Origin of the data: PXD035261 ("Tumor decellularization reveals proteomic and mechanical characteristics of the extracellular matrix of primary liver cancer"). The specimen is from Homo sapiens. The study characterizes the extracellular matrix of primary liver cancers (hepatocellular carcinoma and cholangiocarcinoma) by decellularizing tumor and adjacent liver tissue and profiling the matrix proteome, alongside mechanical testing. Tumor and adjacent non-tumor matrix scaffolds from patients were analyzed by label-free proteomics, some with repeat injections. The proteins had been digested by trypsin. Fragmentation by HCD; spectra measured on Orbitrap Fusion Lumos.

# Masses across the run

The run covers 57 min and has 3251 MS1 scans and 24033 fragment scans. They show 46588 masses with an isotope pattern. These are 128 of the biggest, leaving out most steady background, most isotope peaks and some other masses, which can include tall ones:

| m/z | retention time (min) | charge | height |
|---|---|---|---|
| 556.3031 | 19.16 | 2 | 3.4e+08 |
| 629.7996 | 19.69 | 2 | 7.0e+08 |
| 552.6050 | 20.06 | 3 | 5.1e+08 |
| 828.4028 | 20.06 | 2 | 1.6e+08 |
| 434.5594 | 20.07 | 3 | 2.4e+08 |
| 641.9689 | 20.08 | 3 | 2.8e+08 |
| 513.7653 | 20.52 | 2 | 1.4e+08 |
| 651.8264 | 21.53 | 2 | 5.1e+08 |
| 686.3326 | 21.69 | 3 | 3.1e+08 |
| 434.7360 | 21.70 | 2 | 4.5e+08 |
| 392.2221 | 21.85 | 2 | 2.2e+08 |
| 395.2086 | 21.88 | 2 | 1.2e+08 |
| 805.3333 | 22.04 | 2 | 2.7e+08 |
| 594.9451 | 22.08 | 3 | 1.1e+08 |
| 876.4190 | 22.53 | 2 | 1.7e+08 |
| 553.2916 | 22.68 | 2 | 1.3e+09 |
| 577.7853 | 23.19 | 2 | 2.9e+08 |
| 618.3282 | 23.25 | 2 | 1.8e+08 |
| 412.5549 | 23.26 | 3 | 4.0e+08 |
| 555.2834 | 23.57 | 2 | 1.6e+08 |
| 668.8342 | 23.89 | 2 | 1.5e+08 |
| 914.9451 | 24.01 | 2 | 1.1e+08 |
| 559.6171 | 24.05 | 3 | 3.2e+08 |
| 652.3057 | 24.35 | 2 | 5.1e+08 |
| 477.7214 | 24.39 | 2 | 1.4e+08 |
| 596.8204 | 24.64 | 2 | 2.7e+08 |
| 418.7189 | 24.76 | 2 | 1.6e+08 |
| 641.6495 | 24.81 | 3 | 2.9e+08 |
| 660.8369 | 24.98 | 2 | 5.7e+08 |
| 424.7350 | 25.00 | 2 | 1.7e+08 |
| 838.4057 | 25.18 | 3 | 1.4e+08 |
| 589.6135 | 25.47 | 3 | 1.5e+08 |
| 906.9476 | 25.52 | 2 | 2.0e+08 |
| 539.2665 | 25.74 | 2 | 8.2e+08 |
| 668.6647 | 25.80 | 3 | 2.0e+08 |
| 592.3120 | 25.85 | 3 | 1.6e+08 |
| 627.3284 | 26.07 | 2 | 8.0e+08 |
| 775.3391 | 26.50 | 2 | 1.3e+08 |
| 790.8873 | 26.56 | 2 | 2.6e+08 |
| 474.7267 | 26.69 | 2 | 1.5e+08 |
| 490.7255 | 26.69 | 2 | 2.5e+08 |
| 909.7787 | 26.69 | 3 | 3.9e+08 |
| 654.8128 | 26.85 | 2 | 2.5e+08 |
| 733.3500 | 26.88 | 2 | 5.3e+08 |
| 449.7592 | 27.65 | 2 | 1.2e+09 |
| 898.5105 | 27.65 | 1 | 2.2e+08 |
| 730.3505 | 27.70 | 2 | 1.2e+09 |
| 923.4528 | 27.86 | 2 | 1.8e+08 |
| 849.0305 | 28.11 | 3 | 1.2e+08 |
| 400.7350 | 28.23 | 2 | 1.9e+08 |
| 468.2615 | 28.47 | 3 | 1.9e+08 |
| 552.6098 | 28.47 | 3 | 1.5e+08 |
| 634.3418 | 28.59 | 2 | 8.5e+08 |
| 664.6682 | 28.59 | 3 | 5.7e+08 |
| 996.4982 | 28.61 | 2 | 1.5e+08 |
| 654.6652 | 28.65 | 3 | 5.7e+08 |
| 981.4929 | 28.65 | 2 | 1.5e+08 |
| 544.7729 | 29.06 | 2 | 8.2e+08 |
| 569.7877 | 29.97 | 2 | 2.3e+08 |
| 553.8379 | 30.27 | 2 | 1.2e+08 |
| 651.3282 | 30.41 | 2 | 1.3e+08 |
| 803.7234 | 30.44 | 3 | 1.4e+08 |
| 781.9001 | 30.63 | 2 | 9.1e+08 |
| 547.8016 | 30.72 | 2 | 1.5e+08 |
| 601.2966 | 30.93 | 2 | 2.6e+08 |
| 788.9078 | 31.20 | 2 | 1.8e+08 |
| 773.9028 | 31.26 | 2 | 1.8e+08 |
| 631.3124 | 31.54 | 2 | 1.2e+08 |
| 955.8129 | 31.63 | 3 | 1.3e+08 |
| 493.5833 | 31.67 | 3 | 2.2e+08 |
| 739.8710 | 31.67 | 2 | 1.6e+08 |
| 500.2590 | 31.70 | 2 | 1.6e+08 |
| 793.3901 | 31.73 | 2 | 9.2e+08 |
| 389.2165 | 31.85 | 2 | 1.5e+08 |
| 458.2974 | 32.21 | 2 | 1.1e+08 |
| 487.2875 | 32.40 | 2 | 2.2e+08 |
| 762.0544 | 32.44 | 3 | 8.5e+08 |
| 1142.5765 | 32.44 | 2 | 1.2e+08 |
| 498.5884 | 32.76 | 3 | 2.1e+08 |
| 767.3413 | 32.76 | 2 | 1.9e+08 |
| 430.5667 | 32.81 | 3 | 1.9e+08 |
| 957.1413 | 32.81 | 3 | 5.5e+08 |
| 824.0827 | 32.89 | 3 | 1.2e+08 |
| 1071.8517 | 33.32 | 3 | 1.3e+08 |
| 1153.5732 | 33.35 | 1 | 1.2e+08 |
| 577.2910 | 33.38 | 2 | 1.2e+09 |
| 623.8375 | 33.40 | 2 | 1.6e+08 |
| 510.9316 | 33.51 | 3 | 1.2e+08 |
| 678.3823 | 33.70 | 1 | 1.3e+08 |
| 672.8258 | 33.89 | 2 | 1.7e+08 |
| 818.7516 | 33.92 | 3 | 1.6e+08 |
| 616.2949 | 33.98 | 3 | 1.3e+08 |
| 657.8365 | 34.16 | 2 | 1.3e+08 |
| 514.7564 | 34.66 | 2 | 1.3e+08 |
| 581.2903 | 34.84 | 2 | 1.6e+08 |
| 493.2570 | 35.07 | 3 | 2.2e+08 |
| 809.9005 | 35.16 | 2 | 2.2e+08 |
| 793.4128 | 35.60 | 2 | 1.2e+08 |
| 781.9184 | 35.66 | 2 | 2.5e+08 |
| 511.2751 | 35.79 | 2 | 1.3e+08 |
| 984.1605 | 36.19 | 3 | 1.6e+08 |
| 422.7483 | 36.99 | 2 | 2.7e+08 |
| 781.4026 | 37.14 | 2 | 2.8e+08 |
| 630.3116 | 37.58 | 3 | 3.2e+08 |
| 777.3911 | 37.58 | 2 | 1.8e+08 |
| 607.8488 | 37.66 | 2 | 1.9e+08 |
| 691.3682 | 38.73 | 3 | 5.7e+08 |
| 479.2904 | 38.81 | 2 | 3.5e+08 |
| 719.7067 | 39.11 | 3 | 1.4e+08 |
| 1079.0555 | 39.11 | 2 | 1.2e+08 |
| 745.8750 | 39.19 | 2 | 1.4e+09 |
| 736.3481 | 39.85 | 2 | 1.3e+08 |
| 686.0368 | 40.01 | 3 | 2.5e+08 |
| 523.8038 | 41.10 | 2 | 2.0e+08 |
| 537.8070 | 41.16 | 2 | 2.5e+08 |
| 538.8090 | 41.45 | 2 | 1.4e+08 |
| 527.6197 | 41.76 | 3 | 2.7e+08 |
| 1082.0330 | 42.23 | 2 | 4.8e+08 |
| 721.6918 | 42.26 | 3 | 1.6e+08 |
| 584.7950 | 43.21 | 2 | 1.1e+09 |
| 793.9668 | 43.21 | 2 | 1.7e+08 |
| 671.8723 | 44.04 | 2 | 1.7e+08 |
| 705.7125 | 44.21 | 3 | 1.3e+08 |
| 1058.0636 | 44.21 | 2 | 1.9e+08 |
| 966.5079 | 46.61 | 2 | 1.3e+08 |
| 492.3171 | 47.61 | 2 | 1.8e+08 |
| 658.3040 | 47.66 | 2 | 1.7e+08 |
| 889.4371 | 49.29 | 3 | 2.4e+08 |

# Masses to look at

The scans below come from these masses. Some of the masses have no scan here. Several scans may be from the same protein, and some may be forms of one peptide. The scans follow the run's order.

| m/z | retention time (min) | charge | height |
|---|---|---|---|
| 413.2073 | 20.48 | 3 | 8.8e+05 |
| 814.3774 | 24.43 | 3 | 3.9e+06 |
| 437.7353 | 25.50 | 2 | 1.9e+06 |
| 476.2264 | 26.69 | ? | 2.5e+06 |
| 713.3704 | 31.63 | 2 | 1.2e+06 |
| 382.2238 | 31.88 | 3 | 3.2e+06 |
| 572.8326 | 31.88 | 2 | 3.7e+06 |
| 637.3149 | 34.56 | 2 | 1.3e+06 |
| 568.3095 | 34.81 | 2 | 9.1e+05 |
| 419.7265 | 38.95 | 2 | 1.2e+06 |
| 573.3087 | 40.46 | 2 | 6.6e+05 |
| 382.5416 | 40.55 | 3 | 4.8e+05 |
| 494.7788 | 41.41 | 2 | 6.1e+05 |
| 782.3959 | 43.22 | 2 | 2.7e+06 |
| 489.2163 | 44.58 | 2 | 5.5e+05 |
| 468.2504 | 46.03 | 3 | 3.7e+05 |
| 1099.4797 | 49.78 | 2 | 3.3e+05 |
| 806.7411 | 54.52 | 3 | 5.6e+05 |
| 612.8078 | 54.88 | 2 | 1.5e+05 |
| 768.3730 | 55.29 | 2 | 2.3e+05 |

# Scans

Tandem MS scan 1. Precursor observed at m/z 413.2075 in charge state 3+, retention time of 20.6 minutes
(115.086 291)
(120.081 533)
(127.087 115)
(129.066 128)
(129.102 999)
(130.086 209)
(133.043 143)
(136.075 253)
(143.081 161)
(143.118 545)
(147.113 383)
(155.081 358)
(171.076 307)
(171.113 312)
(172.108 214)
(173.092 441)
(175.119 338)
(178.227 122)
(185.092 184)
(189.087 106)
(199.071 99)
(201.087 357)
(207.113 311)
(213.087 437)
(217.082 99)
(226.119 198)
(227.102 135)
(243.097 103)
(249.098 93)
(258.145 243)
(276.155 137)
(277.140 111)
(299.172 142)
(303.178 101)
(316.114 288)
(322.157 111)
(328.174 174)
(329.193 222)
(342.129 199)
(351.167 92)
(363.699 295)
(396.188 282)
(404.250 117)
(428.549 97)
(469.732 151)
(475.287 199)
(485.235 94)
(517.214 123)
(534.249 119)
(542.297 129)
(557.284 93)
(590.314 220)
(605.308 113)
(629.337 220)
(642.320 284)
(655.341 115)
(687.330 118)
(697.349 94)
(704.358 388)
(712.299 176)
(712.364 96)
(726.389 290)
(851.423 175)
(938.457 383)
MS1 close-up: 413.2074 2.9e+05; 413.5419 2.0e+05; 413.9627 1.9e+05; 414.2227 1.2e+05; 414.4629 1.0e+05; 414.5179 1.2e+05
Likeliest peptide: VAESFNDAKEK
ID confidence: 99%
Protein: Phenylalanine-4-hydroxylase (PAH, P00439)
Ions assigned:
120.08	immonium F
129.10	y1-H2O
130.09	y1-NH3
143.12	a2
147.11	y1
171.11	b2
258.15	y2-H2O
276.16	y2
404.25	y3
469.73	y8(2+)
475.29	y4
590.31	y5
687.33	y6-NH3
704.36	y6
851.42	y7
938.46	y8

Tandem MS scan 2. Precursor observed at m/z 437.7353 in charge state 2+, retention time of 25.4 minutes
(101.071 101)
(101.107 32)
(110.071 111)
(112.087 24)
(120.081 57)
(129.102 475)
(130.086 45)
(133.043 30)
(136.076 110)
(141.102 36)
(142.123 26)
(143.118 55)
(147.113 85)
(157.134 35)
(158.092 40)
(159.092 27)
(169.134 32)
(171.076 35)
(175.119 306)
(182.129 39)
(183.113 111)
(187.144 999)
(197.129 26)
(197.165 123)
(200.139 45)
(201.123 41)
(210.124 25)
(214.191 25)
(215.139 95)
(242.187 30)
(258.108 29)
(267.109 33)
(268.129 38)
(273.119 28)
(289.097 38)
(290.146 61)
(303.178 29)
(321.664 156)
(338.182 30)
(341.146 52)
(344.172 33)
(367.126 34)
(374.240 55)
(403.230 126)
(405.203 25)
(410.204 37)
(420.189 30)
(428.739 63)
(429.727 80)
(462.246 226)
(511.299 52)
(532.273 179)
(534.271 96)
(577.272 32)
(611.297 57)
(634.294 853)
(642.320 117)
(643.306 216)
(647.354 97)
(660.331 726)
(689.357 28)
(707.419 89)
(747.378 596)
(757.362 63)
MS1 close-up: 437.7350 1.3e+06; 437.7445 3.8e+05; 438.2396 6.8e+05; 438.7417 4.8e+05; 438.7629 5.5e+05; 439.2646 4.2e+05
Likeliest peptide: TIQELDR
ID confidence: 99%
Protein: Phenylalanine-4-hydroxylase (PAH, P00439) (or a close relative)
Ions assigned:
101.07	immonium Q
112.09	immonium R-NH3
158.09	y1-NH3
175.12	y1
187.14	a2
197.13	b2-H2O
215.14	b2
258.11	int(QE)
273.12	y2-NH3
290.15	y2
321.66	y5-H2O(2+)
403.23	y3
532.27	y4
642.32	y5-H2O
643.31	y5-NH3
660.33	y5

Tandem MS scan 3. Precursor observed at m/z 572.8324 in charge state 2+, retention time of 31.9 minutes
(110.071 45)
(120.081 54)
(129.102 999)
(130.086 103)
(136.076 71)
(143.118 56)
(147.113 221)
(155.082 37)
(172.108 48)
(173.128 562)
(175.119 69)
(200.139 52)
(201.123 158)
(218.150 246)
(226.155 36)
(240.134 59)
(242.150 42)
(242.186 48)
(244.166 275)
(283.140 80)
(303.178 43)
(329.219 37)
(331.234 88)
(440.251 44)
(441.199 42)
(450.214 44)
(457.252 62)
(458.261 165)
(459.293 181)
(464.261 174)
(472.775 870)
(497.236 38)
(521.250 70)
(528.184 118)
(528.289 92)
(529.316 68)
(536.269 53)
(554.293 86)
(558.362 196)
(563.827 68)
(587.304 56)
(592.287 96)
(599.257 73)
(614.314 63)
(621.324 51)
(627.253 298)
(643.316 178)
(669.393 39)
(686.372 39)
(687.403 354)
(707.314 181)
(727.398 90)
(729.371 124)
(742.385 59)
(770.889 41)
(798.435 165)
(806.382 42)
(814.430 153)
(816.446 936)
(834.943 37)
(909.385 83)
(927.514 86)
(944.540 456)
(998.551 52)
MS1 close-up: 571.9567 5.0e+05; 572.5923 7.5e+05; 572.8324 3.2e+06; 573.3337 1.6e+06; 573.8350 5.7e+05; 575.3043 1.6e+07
Likeliest peptide: SLKEEVGALAK
ID confidence: 99%
Protein: Phenylalanine-4-hydroxylase (PAH, P00439)
Ions assigned:
129.10	y1-H2O
130.09	y1-NH3
147.11	y1
173.13	a2
200.14	y2-H2O
201.12	b2
218.15	y2
242.15	int(GAL)
242.19	int(LK)
329.22	b3
331.23	y3
440.25	b4-H2O
458.26	b4
459.29	y5
464.26	b9(2+)
472.78	y9(2+)
529.32	y10(2+)
558.36	y6
563.83	p-H2O(2+)
587.30	b5
669.39	y7-H2O
686.37	b6
687.40	y7
798.44	y8-H2O
814.43	b8
816.45	y8
927.51	b9
944.54	y9
998.55	b10

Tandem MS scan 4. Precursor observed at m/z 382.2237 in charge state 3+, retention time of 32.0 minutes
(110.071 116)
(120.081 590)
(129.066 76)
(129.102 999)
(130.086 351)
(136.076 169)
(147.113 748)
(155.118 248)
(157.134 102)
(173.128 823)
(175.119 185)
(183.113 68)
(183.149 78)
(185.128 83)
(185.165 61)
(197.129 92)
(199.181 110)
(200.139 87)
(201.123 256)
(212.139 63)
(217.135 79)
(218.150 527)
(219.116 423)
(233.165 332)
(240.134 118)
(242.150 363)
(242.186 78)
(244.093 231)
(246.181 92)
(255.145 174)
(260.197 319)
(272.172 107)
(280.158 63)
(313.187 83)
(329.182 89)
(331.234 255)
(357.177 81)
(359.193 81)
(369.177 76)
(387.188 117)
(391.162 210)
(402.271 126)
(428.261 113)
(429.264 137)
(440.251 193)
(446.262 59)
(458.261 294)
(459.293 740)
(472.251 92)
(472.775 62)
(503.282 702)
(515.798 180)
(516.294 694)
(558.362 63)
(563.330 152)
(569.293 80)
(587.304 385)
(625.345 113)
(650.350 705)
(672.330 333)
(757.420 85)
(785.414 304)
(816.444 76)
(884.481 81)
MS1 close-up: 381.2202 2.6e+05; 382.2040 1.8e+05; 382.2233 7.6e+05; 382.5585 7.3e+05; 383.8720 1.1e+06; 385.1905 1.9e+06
The same neutral mass as scan 3, in a different charge state and at about the same time. Shared peaks include scan 3's b5, y1, y2, y3, y5, y6, y8 and y9(2+).
Likeliest peptide: SLKEEVGALAK
ID confidence: 99%
Protein: Phenylalanine-4-hydroxylase (PAH, P00439)
Ions assigned:
129.10	y1-H2O
130.09	y1-NH3
147.11	y1
173.13	a2
183.11	b2-H2O
200.14	y2-H2O
201.12	b2
218.15	y2
242.15	int(GAL)
313.19	int(GALA)
331.23	y3
357.18	int(EVGA)
369.18	int(KEE-H2O)
387.19	int(KEE)
402.27	y4
440.25	b4-H2O
458.26	b4
459.29	y5
472.78	y9(2+)
558.36	y6
569.29	b5-H2O
587.30	b5
816.44	y8

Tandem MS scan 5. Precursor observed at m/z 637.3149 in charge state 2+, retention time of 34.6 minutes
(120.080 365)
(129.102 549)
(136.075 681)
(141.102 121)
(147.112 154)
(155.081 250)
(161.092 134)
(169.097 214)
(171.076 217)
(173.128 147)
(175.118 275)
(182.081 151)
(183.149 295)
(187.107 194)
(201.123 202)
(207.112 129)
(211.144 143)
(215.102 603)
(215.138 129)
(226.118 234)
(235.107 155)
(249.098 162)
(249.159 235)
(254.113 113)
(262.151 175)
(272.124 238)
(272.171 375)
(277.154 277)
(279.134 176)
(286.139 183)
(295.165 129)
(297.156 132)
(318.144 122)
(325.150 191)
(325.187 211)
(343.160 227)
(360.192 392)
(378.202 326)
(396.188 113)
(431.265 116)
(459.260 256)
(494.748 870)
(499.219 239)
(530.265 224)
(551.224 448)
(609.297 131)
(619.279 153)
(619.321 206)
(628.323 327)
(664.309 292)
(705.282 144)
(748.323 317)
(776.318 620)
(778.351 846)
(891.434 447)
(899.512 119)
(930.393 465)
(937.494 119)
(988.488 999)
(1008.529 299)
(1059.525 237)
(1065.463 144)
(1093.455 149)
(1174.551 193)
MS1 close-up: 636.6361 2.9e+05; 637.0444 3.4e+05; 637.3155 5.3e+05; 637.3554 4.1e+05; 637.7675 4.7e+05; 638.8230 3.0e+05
Likeliest peptide: VDAPLNIC[Carbamidomethyl]ESR
ID confidence: 99%
Protein: Bifunctional 3'-phosphoadenosine 5'-phosphosulfate synthase 2 (PAPSS2, O95340)
Ions assigned:
175.12	y1
187.11	a2
215.10	b2
262.15	y2
286.14	b3
325.19	int(PLN)
494.75	y8(2+)
530.27	y9(2+)
551.22	y4
664.31	y5
778.35	y6
891.43	y7
988.49	y8
1059.53	y9
1174.55	y10

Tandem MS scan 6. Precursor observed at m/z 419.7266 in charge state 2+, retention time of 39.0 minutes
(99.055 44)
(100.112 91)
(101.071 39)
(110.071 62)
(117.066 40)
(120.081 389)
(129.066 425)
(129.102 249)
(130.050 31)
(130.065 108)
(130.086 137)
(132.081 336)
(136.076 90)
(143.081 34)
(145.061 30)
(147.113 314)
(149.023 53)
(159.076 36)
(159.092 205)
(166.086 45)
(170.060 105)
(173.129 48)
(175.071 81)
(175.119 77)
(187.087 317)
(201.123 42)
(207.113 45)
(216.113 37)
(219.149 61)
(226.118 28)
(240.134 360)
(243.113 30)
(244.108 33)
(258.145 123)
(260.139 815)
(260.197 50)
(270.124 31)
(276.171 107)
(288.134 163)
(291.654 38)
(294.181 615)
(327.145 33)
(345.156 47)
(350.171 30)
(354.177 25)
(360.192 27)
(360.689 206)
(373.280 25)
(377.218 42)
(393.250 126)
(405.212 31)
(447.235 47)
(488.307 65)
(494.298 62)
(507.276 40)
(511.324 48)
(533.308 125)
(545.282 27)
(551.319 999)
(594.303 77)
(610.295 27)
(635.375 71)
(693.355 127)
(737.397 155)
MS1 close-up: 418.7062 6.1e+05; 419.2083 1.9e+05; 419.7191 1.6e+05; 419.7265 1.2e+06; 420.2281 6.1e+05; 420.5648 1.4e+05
Likeliest peptide: TWGTVFK
ID confidence: 99%
Protein: Phenylalanine-4-hydroxylase (PAH, P00439)
Ions assigned:
120.08	immonium F
129.10	y1-H2O
130.09	y1-NH3
147.11	y1
159.08	int(GT)
159.09	immonium W
173.13	int(TV-CO)
201.12	int(TV)
216.11	int(WG-CO)
240.13	int(GTV-H2O)
244.11	int(WG)
258.15	int(GTV)
260.14	a2
270.12	b2-H2O
276.17	y2-H2O
288.13	b2
294.18	y2
327.15	b3-H2O
345.16	b3
360.69	y6-NH3(2+)
393.25	y3
405.21	int(GTVF)
494.30	y4
533.31	y5-H2O
551.32	y5
737.40	y6

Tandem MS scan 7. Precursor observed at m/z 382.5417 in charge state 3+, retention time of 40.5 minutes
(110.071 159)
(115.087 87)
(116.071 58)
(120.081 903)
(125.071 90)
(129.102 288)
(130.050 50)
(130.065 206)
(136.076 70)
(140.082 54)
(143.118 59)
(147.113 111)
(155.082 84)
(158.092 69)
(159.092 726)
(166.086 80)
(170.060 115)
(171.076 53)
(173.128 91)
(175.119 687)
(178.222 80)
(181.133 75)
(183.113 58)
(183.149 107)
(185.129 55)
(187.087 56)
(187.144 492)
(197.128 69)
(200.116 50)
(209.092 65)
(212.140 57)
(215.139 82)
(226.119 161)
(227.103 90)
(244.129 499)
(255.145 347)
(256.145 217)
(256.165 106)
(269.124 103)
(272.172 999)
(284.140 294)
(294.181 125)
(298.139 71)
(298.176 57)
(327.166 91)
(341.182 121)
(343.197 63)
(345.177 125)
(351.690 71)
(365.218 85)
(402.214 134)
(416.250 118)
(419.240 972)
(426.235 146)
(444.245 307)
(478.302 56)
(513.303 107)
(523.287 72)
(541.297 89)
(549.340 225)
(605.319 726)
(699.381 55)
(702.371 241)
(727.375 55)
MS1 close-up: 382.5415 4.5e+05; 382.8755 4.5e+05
Likeliest peptide: KDTVPWFPR
ID confidence: 99%
Protein: Phenylalanine-4-hydroxylase (PAH, P00439)
Ions assigned:
120.08	immonium F
158.09	y1-NH3
159.09	immonium W
175.12	y1
197.13	int(VP)
226.12	b2-H2O
227.10	b2-NH3
244.13	b2
255.15	y2-NH3
256.15	int(PW-CO)
272.17	y2
284.14	int(PW)
298.18	int(TVP)
327.17	b3-H2O
345.18	b3
351.69	y5(2+)
402.21	y3-NH3
416.25	a4
419.24	y3
426.24	b4-H2O
444.25	b4
513.30	a5
523.29	b5-H2O
541.30	b5
605.32	y4
699.38	a6
702.37	y5
727.38	b6

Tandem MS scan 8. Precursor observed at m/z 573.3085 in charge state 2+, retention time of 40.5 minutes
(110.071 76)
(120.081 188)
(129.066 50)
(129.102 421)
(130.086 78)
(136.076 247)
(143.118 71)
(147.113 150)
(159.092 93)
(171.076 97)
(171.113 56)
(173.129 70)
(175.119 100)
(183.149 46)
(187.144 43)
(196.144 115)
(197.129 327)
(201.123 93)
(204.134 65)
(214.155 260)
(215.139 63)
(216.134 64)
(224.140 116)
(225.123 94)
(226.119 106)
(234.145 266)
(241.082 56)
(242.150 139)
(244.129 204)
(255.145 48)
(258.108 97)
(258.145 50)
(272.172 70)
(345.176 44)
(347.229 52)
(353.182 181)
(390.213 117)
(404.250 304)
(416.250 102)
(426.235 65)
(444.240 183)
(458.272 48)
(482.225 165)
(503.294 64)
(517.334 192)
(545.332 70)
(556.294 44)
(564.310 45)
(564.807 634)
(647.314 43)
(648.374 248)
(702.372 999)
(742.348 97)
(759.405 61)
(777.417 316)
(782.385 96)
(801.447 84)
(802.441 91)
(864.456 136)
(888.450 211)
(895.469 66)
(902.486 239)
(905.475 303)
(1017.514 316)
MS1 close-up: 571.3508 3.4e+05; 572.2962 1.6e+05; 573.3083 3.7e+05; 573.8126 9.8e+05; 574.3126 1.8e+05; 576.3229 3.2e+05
Same neutral mass as scan 7, in a different charge state and at about the same time. The peaks in common include that scan's b2, b3, b4, y1, y2 and y5.
Likeliest peptide: KDTVPWFPR
ID confidence: 99%
Protein: Phenylalanine-4-hydroxylase (PAH, P00439)
Ions assigned:
120.08	immonium F
159.09	immonium W
175.12	y1
216.13	a2
226.12	b2-H2O
244.13	b2
255.15	y2-NH3
272.17	y2
345.18	b3
416.25	a4
426.24	b4-H2O
444.24	b4
702.37	y5
801.45	y6
902.49	y7
1017.51	y8
Likely also present: QLQEMLGLSK [z=2] - y1 147.11, y2 234.15, b2 242.15, y3 347.23, y4 404.25, y5 517.33, y6 648.37, y7 777.42, y8 905.48

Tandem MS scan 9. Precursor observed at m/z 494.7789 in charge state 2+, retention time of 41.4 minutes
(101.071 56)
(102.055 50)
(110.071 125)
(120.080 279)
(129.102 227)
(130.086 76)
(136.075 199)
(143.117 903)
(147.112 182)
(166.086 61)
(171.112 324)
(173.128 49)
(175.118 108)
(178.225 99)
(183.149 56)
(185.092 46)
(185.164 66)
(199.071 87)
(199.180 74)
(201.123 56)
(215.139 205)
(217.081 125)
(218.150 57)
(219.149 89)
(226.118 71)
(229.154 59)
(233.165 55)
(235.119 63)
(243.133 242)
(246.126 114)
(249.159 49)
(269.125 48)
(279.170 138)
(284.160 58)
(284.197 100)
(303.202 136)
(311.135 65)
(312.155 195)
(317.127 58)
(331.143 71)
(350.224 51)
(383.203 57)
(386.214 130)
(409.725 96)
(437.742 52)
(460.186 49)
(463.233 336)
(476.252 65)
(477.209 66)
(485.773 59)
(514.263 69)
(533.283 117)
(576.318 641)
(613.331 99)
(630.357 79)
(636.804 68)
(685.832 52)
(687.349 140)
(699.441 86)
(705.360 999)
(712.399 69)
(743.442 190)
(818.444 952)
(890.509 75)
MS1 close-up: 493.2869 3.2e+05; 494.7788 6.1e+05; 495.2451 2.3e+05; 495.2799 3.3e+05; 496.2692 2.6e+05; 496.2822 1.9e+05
Likeliest peptide: GLLEIC[Carbamidomethyl]GVK
ID confidence: 99%
Protein: Prostaglandin reductase 1 (PTGR1, Q14914)
Ions assigned:
102.06	immonium E
129.10	y1-H2O
130.09	y1-NH3
143.12	a2
147.11	y1
171.11	b2
215.14	int(LE-CO)
229.15	y2-NH3
243.13	int(LE)
284.20	b3
303.20	y3
317.13	int(C[Carbamidomethyl]GV)
331.14	int(IC[Carbamidomethyl]G)
409.73	y7(2+)
460.19	int(EIC[Carbamidomethyl]G)
463.23	y4
485.77	p-H2O(2+)
576.32	y5
687.35	y6-H2O
705.36	y6
818.44	y7

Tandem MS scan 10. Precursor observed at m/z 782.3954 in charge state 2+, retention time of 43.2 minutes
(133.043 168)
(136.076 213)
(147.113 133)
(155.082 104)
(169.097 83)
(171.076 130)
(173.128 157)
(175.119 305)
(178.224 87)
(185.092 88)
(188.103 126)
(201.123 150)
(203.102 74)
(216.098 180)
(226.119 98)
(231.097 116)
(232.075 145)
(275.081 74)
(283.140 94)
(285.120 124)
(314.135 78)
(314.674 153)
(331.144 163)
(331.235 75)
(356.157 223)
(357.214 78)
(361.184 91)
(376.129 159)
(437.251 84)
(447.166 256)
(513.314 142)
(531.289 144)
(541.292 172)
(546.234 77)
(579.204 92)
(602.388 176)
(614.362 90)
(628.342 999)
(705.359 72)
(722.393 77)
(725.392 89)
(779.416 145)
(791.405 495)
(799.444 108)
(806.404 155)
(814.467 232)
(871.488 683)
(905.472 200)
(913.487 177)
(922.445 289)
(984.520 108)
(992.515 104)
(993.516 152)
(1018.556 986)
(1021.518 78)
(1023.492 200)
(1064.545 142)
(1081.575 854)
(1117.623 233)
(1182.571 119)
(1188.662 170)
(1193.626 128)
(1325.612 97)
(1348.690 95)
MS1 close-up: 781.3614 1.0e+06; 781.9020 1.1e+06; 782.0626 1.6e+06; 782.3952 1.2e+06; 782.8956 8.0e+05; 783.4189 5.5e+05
Likeliest peptide: NTC[Carbamidomethyl]AVFGPDGTLLAK
ID confidence: 99%
Protein: Omega-amidase NIT2 (NIT2, Q9NQR4)
Ions assigned:
133.04	immonium C(cam)
147.11	y1
188.10	a2
201.12	y2-NH3
216.10	b2
331.14	int(C[Carbamidomethyl]AV)
331.24	y3
376.13	b3
447.17	b4
546.23	b5
602.39	y6
814.47	y8
871.49	y9
1018.56	y10
1117.62	y11
1188.66	y12
1348.69	y13

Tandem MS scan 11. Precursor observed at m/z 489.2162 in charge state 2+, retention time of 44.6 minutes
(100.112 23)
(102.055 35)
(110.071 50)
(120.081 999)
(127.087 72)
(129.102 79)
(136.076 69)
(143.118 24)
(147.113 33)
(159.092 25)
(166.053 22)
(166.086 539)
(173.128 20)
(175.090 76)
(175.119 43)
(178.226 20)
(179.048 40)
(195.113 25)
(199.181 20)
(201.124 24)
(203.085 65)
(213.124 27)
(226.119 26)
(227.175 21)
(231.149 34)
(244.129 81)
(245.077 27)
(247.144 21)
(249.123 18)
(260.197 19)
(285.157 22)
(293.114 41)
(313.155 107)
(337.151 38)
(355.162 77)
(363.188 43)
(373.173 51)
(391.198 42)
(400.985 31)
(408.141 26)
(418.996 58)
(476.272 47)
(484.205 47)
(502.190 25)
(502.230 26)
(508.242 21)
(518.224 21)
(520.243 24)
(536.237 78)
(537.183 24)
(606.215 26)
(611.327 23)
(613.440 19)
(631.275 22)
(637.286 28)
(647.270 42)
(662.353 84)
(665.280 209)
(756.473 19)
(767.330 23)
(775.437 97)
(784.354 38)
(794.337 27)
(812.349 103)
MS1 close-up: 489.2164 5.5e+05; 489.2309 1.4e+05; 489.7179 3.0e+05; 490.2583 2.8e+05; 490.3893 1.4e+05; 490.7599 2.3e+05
Likeliest peptide: KDEYEFF
ID confidence: 95%
Protein: Phenylalanine-4-hydroxylase (PAH, P00439)
Ions assigned:
102.06	immonium E
120.08	immonium F
136.08	immonium Y
166.09	y1
226.12	b2-H2O
244.13	b2
245.08	int(DE)
293.11	int(EY)
313.16	y2
355.16	b3-H2O
373.17	b3
408.14	int(DEY)
508.24	a4
518.22	b4-H2O
536.24	b4
537.18	int(DEYE)
637.29	a5
647.27	b5-H2O
665.28	b5
784.35	a6
794.34	b6-H2O
812.35	b6

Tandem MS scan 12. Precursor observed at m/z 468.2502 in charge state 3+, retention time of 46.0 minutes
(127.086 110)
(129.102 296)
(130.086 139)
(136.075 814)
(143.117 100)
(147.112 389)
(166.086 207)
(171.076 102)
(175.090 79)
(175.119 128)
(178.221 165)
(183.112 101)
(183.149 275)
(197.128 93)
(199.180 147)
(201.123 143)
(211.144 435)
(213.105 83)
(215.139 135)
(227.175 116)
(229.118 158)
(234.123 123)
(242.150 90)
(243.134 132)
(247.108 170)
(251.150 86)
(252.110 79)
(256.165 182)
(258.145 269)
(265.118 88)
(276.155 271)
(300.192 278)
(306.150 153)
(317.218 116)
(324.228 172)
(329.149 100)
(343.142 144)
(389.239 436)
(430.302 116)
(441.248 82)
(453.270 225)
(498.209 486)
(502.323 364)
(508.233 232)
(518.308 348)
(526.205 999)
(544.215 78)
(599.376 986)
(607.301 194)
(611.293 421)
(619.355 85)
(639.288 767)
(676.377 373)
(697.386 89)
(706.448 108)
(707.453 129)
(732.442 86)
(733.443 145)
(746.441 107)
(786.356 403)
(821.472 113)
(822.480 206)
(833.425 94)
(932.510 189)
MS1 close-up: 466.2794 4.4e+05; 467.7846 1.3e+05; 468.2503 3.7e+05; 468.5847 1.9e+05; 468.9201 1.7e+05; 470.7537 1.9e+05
Likeliest peptide: EYNHIFPLLEK
ID confidence: 99%
Protein: Phenylalanine-4-hydroxylase (PAH, P00439)
Ions assigned:
129.10	y1-H2O
130.09	y1-NH3
136.08	immonium Y
147.11	y1
183.15	int(PL-CO)
199.18	int(LL-CO)
211.14	int(PL)
215.14	int(LE-CO)
227.18	int(LL)
243.13	int(LE)
251.15	int(HI)
252.11	int(NH)
258.15	y2-H2O
265.12	a2
276.16	y2
300.19	y5(2+)
324.23	int(PLL)
329.15	b5(2+)
389.24	y3
453.27	int(PLLE)
502.32	y4
526.21	b4-H2O
544.22	b4
599.38	y5
639.29	b5-H2O
746.44	y6
786.36	b6-H2O

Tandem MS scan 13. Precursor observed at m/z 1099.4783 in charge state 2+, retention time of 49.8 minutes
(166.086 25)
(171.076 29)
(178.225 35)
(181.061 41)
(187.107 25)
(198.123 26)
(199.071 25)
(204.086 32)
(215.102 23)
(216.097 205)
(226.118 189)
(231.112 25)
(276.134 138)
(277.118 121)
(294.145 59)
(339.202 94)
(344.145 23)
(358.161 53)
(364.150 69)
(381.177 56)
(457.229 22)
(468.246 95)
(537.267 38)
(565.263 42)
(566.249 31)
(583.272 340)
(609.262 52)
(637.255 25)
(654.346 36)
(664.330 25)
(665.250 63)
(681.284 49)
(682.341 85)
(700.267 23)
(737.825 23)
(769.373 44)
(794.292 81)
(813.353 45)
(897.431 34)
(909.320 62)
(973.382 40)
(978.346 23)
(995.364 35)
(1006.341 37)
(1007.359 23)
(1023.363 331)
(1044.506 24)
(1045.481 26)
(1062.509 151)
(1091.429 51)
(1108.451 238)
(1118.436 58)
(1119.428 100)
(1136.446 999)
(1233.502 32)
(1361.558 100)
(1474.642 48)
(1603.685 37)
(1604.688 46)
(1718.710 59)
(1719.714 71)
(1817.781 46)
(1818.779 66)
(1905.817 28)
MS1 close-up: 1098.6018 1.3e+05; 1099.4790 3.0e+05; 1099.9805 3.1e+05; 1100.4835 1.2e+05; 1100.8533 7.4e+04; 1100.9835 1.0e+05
Likeliest peptide: YC[Carbamidomethyl]GFHEDNIPQLEDVSQF
ID confidence: 99%
Protein: Phenylalanine-4-hydroxylase (PAH, P00439)
Ions assigned:
166.09	y1
187.11	int(VS)
198.12	int(PQ-CO)
215.10	int(DV)
216.10	int(SQ)
226.12	int(PQ)
276.13	y2-H2O
277.12	y2-NH3
294.15	y2
339.20	int(IPQ)
344.15	int(EDV)
358.16	int(LED)
364.15	y3-NH3
381.18	y3
457.23	int(LEDV)
468.25	int(PQLE)
583.27	int(PQLED)
637.26	a5
665.25	b5
681.28	b11(2+)
682.34	int(PQLEDV)
737.83	b12(2+)
794.29	b6
909.32	b7
995.36	a8
1006.34	b8-NH3
1023.36	b8
1044.51	y9-H2O
1045.48	y9-NH3
1062.51	y9
1108.45	a9
1118.44	b9-H2O
1119.43	b9-NH3
1136.45	b9
1233.50	b10
1361.56	b11
1474.64	b12
1603.69	b13
1604.69	b13+i
1718.71	b14
1719.71	b14+i
1817.78	b15
1818.78	b15+i

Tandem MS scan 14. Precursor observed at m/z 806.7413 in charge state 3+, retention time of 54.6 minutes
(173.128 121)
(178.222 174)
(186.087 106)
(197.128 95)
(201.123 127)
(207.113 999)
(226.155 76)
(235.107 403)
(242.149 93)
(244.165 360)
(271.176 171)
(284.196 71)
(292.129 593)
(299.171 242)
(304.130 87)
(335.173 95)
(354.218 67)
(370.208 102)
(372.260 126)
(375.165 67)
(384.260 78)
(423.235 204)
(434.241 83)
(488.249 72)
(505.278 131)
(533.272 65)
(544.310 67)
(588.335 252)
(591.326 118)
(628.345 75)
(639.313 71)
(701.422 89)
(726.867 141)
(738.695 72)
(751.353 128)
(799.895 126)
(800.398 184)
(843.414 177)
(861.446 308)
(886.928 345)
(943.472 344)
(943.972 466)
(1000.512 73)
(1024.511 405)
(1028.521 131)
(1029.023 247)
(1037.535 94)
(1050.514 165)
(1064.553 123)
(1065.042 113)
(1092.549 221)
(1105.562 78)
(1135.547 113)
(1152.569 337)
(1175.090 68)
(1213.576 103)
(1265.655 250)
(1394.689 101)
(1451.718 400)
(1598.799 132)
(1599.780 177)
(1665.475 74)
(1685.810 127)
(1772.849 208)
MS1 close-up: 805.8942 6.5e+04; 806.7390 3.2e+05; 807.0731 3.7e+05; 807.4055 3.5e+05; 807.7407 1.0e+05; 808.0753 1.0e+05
Likeliest peptide: AYGAGLLSSFGELQYC[Carbamidomethyl]LSEKPK
ID confidence: 99%
Protein: Phenylalanine-4-hydroxylase (PAH, P00439)
Ions assigned:
173.13	int(LS-CO)
186.09	int(GAG)
201.12	int(LS)
207.11	a2
226.16	y2-H2O
235.11	b2
242.15	y4-H2O(2+)
244.17	y2
284.20	int(GLL)
292.13	b3
299.17	int(GAGL)
372.26	y3
505.28	a6
533.27	b6
588.34	y5
628.35	b7-H2O
701.42	y6
799.90	y13(2+)
800.40	y13(2+)+i
843.41	y14(2+)
861.45	y7
886.93	y15(2+)
943.47	y16(2+)
943.97	y16(2+)+i
1024.51	b11
1028.52	y18(2+)
1029.02	y18(2+)+i
1092.55	y20(2+)
1135.55	b12-H2O
1152.57	y9
1265.66	y10
1394.69	b14
1451.72	y12
1598.80	y13
1685.81	y14
1772.85	y15

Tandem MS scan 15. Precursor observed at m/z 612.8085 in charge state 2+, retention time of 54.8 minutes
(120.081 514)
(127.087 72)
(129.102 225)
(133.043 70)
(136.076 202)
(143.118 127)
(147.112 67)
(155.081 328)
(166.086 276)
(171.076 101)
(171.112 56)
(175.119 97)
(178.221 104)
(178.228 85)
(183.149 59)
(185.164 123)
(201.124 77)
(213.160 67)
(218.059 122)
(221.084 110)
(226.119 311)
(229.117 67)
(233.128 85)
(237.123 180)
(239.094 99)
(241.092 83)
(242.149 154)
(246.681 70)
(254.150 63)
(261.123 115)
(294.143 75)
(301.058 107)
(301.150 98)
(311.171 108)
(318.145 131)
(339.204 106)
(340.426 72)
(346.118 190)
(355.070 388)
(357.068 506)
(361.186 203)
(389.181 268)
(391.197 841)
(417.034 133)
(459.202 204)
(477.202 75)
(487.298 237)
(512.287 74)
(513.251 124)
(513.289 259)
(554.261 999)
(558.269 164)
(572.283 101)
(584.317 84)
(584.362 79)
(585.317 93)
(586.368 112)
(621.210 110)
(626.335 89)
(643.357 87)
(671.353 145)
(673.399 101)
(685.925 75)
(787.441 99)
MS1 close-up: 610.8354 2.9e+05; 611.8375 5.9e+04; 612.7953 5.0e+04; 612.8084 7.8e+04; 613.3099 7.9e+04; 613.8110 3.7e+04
Likeliest peptide: GC[Carbamidomethyl]QLLVYPGAF
ID confidence: 99%
Protein: Omega-amidase NIT2 (NIT2, Q9NQR4)
Ions assigned:
120.08	immonium F
133.04	immonium C(cam)
136.08	immonium Y
166.09	y1
218.06	b2
226.12	int(PGA)
237.12	y2
294.14	y3
318.15	int(YPG)
346.12	b3
389.18	int(YPGA)
391.20	y4
459.20	b4
554.26	y5
572.28	b5
643.36	a6
671.35	b6

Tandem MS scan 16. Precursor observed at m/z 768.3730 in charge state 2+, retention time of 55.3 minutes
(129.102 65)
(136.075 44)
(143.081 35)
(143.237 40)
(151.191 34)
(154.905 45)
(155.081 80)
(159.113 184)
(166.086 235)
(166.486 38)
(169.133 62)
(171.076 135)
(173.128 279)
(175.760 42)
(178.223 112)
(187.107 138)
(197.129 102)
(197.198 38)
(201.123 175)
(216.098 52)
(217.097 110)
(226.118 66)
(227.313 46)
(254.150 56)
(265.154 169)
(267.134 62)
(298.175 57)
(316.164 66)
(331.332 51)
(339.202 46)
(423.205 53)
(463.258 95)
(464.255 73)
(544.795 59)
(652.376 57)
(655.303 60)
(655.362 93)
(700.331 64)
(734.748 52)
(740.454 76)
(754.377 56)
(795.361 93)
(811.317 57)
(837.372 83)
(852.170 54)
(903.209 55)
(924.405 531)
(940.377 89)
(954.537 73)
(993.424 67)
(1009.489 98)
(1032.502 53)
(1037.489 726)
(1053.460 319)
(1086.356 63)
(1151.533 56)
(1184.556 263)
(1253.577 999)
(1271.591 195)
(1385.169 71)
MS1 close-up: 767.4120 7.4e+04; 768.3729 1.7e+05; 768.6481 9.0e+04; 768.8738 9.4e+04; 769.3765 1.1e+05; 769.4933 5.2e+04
Likeliest peptide: unidentified

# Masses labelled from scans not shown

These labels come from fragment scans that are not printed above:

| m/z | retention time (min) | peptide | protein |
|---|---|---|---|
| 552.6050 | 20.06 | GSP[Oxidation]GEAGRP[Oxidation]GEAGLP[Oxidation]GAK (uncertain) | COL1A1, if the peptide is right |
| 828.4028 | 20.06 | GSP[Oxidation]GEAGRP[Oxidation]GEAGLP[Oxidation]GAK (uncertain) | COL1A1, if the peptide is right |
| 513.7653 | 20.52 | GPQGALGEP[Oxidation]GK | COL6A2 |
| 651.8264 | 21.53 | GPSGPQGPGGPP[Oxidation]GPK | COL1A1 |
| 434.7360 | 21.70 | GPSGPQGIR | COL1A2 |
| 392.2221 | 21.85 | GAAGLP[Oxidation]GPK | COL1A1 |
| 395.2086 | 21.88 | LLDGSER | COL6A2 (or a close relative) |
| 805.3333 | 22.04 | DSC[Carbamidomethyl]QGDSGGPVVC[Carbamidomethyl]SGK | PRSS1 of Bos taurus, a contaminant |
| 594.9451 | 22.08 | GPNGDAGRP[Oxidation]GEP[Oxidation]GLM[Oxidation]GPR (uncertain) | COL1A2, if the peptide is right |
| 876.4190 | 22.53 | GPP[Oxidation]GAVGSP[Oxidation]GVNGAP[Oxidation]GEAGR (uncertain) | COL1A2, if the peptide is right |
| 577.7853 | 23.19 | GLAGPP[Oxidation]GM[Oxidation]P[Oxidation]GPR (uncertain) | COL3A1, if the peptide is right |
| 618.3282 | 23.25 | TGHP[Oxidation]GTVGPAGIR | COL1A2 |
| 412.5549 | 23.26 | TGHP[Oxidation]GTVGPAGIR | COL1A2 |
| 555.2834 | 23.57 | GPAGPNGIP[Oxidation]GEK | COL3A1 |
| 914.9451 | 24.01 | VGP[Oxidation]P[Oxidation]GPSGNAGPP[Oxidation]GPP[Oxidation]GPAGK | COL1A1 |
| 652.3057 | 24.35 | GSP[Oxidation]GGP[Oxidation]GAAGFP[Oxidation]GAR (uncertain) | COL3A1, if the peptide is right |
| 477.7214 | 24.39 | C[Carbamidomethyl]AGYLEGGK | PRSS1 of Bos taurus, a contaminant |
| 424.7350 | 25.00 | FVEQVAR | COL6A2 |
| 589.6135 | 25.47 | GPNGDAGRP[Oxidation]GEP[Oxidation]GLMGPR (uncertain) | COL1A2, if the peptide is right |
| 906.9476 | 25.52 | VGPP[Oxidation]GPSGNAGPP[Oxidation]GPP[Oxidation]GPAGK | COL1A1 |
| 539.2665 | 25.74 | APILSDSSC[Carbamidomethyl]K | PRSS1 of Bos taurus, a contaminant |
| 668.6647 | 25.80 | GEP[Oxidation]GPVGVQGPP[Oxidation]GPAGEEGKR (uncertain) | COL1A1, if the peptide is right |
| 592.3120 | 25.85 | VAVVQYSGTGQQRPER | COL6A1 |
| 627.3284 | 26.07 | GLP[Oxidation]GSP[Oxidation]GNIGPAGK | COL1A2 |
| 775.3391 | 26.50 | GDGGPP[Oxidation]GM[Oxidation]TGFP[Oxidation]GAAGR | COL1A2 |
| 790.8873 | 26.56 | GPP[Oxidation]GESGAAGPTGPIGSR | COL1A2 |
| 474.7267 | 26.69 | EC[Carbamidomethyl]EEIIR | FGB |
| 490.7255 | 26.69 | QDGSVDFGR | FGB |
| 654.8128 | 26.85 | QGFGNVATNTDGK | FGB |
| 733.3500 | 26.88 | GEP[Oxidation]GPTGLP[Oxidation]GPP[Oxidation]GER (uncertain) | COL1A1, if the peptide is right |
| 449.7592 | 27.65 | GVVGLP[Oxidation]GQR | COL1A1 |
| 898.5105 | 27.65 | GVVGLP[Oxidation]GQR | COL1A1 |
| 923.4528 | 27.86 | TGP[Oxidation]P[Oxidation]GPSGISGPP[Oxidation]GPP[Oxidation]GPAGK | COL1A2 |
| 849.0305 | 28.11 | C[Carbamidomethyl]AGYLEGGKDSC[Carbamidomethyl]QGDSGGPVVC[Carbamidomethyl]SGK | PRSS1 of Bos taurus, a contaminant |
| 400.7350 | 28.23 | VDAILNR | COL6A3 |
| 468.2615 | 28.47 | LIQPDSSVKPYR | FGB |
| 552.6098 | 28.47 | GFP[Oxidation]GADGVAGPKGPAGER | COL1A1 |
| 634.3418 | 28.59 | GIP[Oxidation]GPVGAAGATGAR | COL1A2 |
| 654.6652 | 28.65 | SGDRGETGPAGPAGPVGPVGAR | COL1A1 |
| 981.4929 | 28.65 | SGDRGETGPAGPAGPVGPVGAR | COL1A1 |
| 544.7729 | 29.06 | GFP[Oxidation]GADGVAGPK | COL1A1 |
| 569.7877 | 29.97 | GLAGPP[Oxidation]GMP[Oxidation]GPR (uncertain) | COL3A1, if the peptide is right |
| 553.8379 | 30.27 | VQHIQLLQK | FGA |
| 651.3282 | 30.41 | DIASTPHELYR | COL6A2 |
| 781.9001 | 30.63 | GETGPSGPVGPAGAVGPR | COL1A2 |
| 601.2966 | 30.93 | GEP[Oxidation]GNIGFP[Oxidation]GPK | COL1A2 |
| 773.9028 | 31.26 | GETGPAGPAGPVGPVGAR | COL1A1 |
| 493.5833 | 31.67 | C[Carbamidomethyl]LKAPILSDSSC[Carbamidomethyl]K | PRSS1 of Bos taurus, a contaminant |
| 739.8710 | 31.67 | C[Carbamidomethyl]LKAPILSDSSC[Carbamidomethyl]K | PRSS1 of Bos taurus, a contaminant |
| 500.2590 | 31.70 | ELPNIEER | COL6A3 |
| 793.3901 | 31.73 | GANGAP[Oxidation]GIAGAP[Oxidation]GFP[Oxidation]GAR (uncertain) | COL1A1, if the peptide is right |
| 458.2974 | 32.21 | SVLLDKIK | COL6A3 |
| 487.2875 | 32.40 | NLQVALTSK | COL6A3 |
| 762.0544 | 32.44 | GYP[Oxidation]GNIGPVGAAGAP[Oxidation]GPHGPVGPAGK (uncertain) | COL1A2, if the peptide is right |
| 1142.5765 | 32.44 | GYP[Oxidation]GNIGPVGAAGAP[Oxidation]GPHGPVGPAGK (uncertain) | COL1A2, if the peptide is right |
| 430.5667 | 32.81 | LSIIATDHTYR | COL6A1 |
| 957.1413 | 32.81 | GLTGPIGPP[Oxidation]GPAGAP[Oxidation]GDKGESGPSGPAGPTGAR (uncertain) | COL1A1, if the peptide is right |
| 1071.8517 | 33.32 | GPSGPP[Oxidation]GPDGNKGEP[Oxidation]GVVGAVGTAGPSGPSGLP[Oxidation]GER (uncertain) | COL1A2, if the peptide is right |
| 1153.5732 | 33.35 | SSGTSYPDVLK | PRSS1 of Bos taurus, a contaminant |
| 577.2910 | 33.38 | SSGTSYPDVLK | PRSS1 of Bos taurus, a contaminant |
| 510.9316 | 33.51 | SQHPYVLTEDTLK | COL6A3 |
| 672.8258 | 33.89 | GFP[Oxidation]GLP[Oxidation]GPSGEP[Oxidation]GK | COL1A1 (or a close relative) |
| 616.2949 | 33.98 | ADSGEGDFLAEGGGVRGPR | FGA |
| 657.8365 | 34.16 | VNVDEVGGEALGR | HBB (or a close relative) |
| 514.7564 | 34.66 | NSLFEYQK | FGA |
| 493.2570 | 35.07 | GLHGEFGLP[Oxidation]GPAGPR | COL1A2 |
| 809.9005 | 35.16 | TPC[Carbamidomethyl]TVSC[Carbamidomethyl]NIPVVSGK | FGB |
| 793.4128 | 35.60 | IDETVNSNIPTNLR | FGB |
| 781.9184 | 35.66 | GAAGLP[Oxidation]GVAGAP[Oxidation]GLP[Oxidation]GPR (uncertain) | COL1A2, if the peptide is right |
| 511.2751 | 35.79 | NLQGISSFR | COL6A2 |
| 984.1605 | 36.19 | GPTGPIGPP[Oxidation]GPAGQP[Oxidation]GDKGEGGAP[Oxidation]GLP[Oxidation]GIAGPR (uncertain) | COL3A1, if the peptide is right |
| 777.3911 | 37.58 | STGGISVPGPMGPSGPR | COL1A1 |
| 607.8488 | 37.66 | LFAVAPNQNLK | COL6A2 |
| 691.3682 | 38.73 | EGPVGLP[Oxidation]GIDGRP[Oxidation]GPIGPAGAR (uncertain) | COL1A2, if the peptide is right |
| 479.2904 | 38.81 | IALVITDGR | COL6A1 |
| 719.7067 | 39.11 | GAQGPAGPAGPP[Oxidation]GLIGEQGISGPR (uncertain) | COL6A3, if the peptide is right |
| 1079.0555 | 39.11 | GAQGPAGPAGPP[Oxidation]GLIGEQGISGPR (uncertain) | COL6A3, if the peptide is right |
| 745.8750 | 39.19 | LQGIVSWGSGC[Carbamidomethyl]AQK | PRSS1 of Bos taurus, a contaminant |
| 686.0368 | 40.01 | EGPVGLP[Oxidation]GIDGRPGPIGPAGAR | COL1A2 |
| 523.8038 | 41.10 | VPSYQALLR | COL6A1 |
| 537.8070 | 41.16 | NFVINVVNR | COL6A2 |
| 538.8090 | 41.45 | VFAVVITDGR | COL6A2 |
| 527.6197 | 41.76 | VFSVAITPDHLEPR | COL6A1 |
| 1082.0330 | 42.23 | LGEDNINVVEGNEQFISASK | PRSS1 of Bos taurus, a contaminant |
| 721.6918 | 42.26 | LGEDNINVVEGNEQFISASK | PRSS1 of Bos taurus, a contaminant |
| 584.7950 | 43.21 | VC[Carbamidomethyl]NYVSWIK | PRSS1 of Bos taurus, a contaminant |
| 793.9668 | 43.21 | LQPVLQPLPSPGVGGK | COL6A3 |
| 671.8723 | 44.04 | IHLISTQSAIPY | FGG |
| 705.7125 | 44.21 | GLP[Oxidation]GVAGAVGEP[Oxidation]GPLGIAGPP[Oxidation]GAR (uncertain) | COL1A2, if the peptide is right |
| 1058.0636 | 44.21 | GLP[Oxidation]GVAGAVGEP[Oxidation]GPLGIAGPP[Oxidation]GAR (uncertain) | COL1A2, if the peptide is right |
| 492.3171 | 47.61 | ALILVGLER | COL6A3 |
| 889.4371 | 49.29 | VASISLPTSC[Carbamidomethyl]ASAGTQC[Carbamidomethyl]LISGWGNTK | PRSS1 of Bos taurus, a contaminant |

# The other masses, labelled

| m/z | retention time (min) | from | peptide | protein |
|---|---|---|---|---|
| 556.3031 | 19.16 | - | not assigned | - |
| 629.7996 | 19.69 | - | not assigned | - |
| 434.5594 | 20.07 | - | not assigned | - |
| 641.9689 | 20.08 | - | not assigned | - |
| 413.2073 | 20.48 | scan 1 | VAESFNDAKEK | PAH |
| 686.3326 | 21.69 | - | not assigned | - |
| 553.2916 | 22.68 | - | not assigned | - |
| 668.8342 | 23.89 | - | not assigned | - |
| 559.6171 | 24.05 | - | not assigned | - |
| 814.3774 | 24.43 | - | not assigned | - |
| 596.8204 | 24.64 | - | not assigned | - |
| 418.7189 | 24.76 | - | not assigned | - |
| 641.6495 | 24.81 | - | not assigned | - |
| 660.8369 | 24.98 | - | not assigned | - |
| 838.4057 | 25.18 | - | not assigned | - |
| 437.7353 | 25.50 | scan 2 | TIQELDR | PAH (or a close relative) |
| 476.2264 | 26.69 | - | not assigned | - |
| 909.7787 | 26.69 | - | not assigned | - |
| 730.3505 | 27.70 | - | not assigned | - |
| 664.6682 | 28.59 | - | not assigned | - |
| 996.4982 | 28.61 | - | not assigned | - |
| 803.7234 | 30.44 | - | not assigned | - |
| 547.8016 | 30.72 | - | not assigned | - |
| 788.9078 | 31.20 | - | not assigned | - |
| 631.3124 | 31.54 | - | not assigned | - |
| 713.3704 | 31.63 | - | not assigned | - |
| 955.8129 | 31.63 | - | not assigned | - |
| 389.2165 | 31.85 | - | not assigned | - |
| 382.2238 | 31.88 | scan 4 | SLKEEVGALAK | PAH |
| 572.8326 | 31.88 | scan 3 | SLKEEVGALAK | PAH |
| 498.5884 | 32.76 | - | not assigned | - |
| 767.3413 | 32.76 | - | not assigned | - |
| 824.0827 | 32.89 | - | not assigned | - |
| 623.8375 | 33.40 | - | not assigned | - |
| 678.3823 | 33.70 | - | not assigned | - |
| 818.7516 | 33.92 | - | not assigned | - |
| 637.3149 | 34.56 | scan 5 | VDAPLNIC[Carbamidomethyl]ESR | PAPSS2 |
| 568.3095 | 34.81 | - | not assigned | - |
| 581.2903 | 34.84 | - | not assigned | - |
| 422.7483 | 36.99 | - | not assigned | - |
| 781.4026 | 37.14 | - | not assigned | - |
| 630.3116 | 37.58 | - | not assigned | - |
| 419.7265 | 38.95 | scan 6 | TWGTVFK | PAH |
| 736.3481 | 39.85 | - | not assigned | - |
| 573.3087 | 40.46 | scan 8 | KDTVPWFPR | PAH |
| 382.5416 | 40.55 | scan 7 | KDTVPWFPR | PAH |
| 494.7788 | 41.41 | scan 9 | GLLEIC[Carbamidomethyl]GVK | PTGR1 |
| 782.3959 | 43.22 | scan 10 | NTC[Carbamidomethyl]AVFGPDGTLLAK | NIT2 |
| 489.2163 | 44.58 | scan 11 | KDEYEFF | PAH |
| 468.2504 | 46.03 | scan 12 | EYNHIFPLLEK | PAH |
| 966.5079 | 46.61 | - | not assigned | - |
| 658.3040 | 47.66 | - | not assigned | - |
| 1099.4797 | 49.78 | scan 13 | YC[Carbamidomethyl]GFHEDNIPQLEDVSQF | PAH |
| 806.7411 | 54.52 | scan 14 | AYGAGLLSSFGELQYC[Carbamidomethyl]LSEKPK | PAH |
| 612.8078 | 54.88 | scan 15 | GC[Carbamidomethyl]QLLVYPGAF | NIT2 |
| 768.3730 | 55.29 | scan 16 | not assigned | - |

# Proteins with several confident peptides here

- Scans 1, 2, 3, 4, 6, 7, 8, 11, 12, 13 and 14: 9 peptides of Phenylalanine-4-hydroxylase (PAH, P00439). These scans cover residues 40-50, 74-80, 115-130, 186-192, 205-233, 342-363 and 388-398 of its 452 residues. 1 of the peptides could also come from a close relative.
- Scans 10 and 15: 2 peptides of Omega-amidase NIT2 (NIT2, Q9NQR4). These scans cover residues 95-109 and 169-179 of its 276 residues.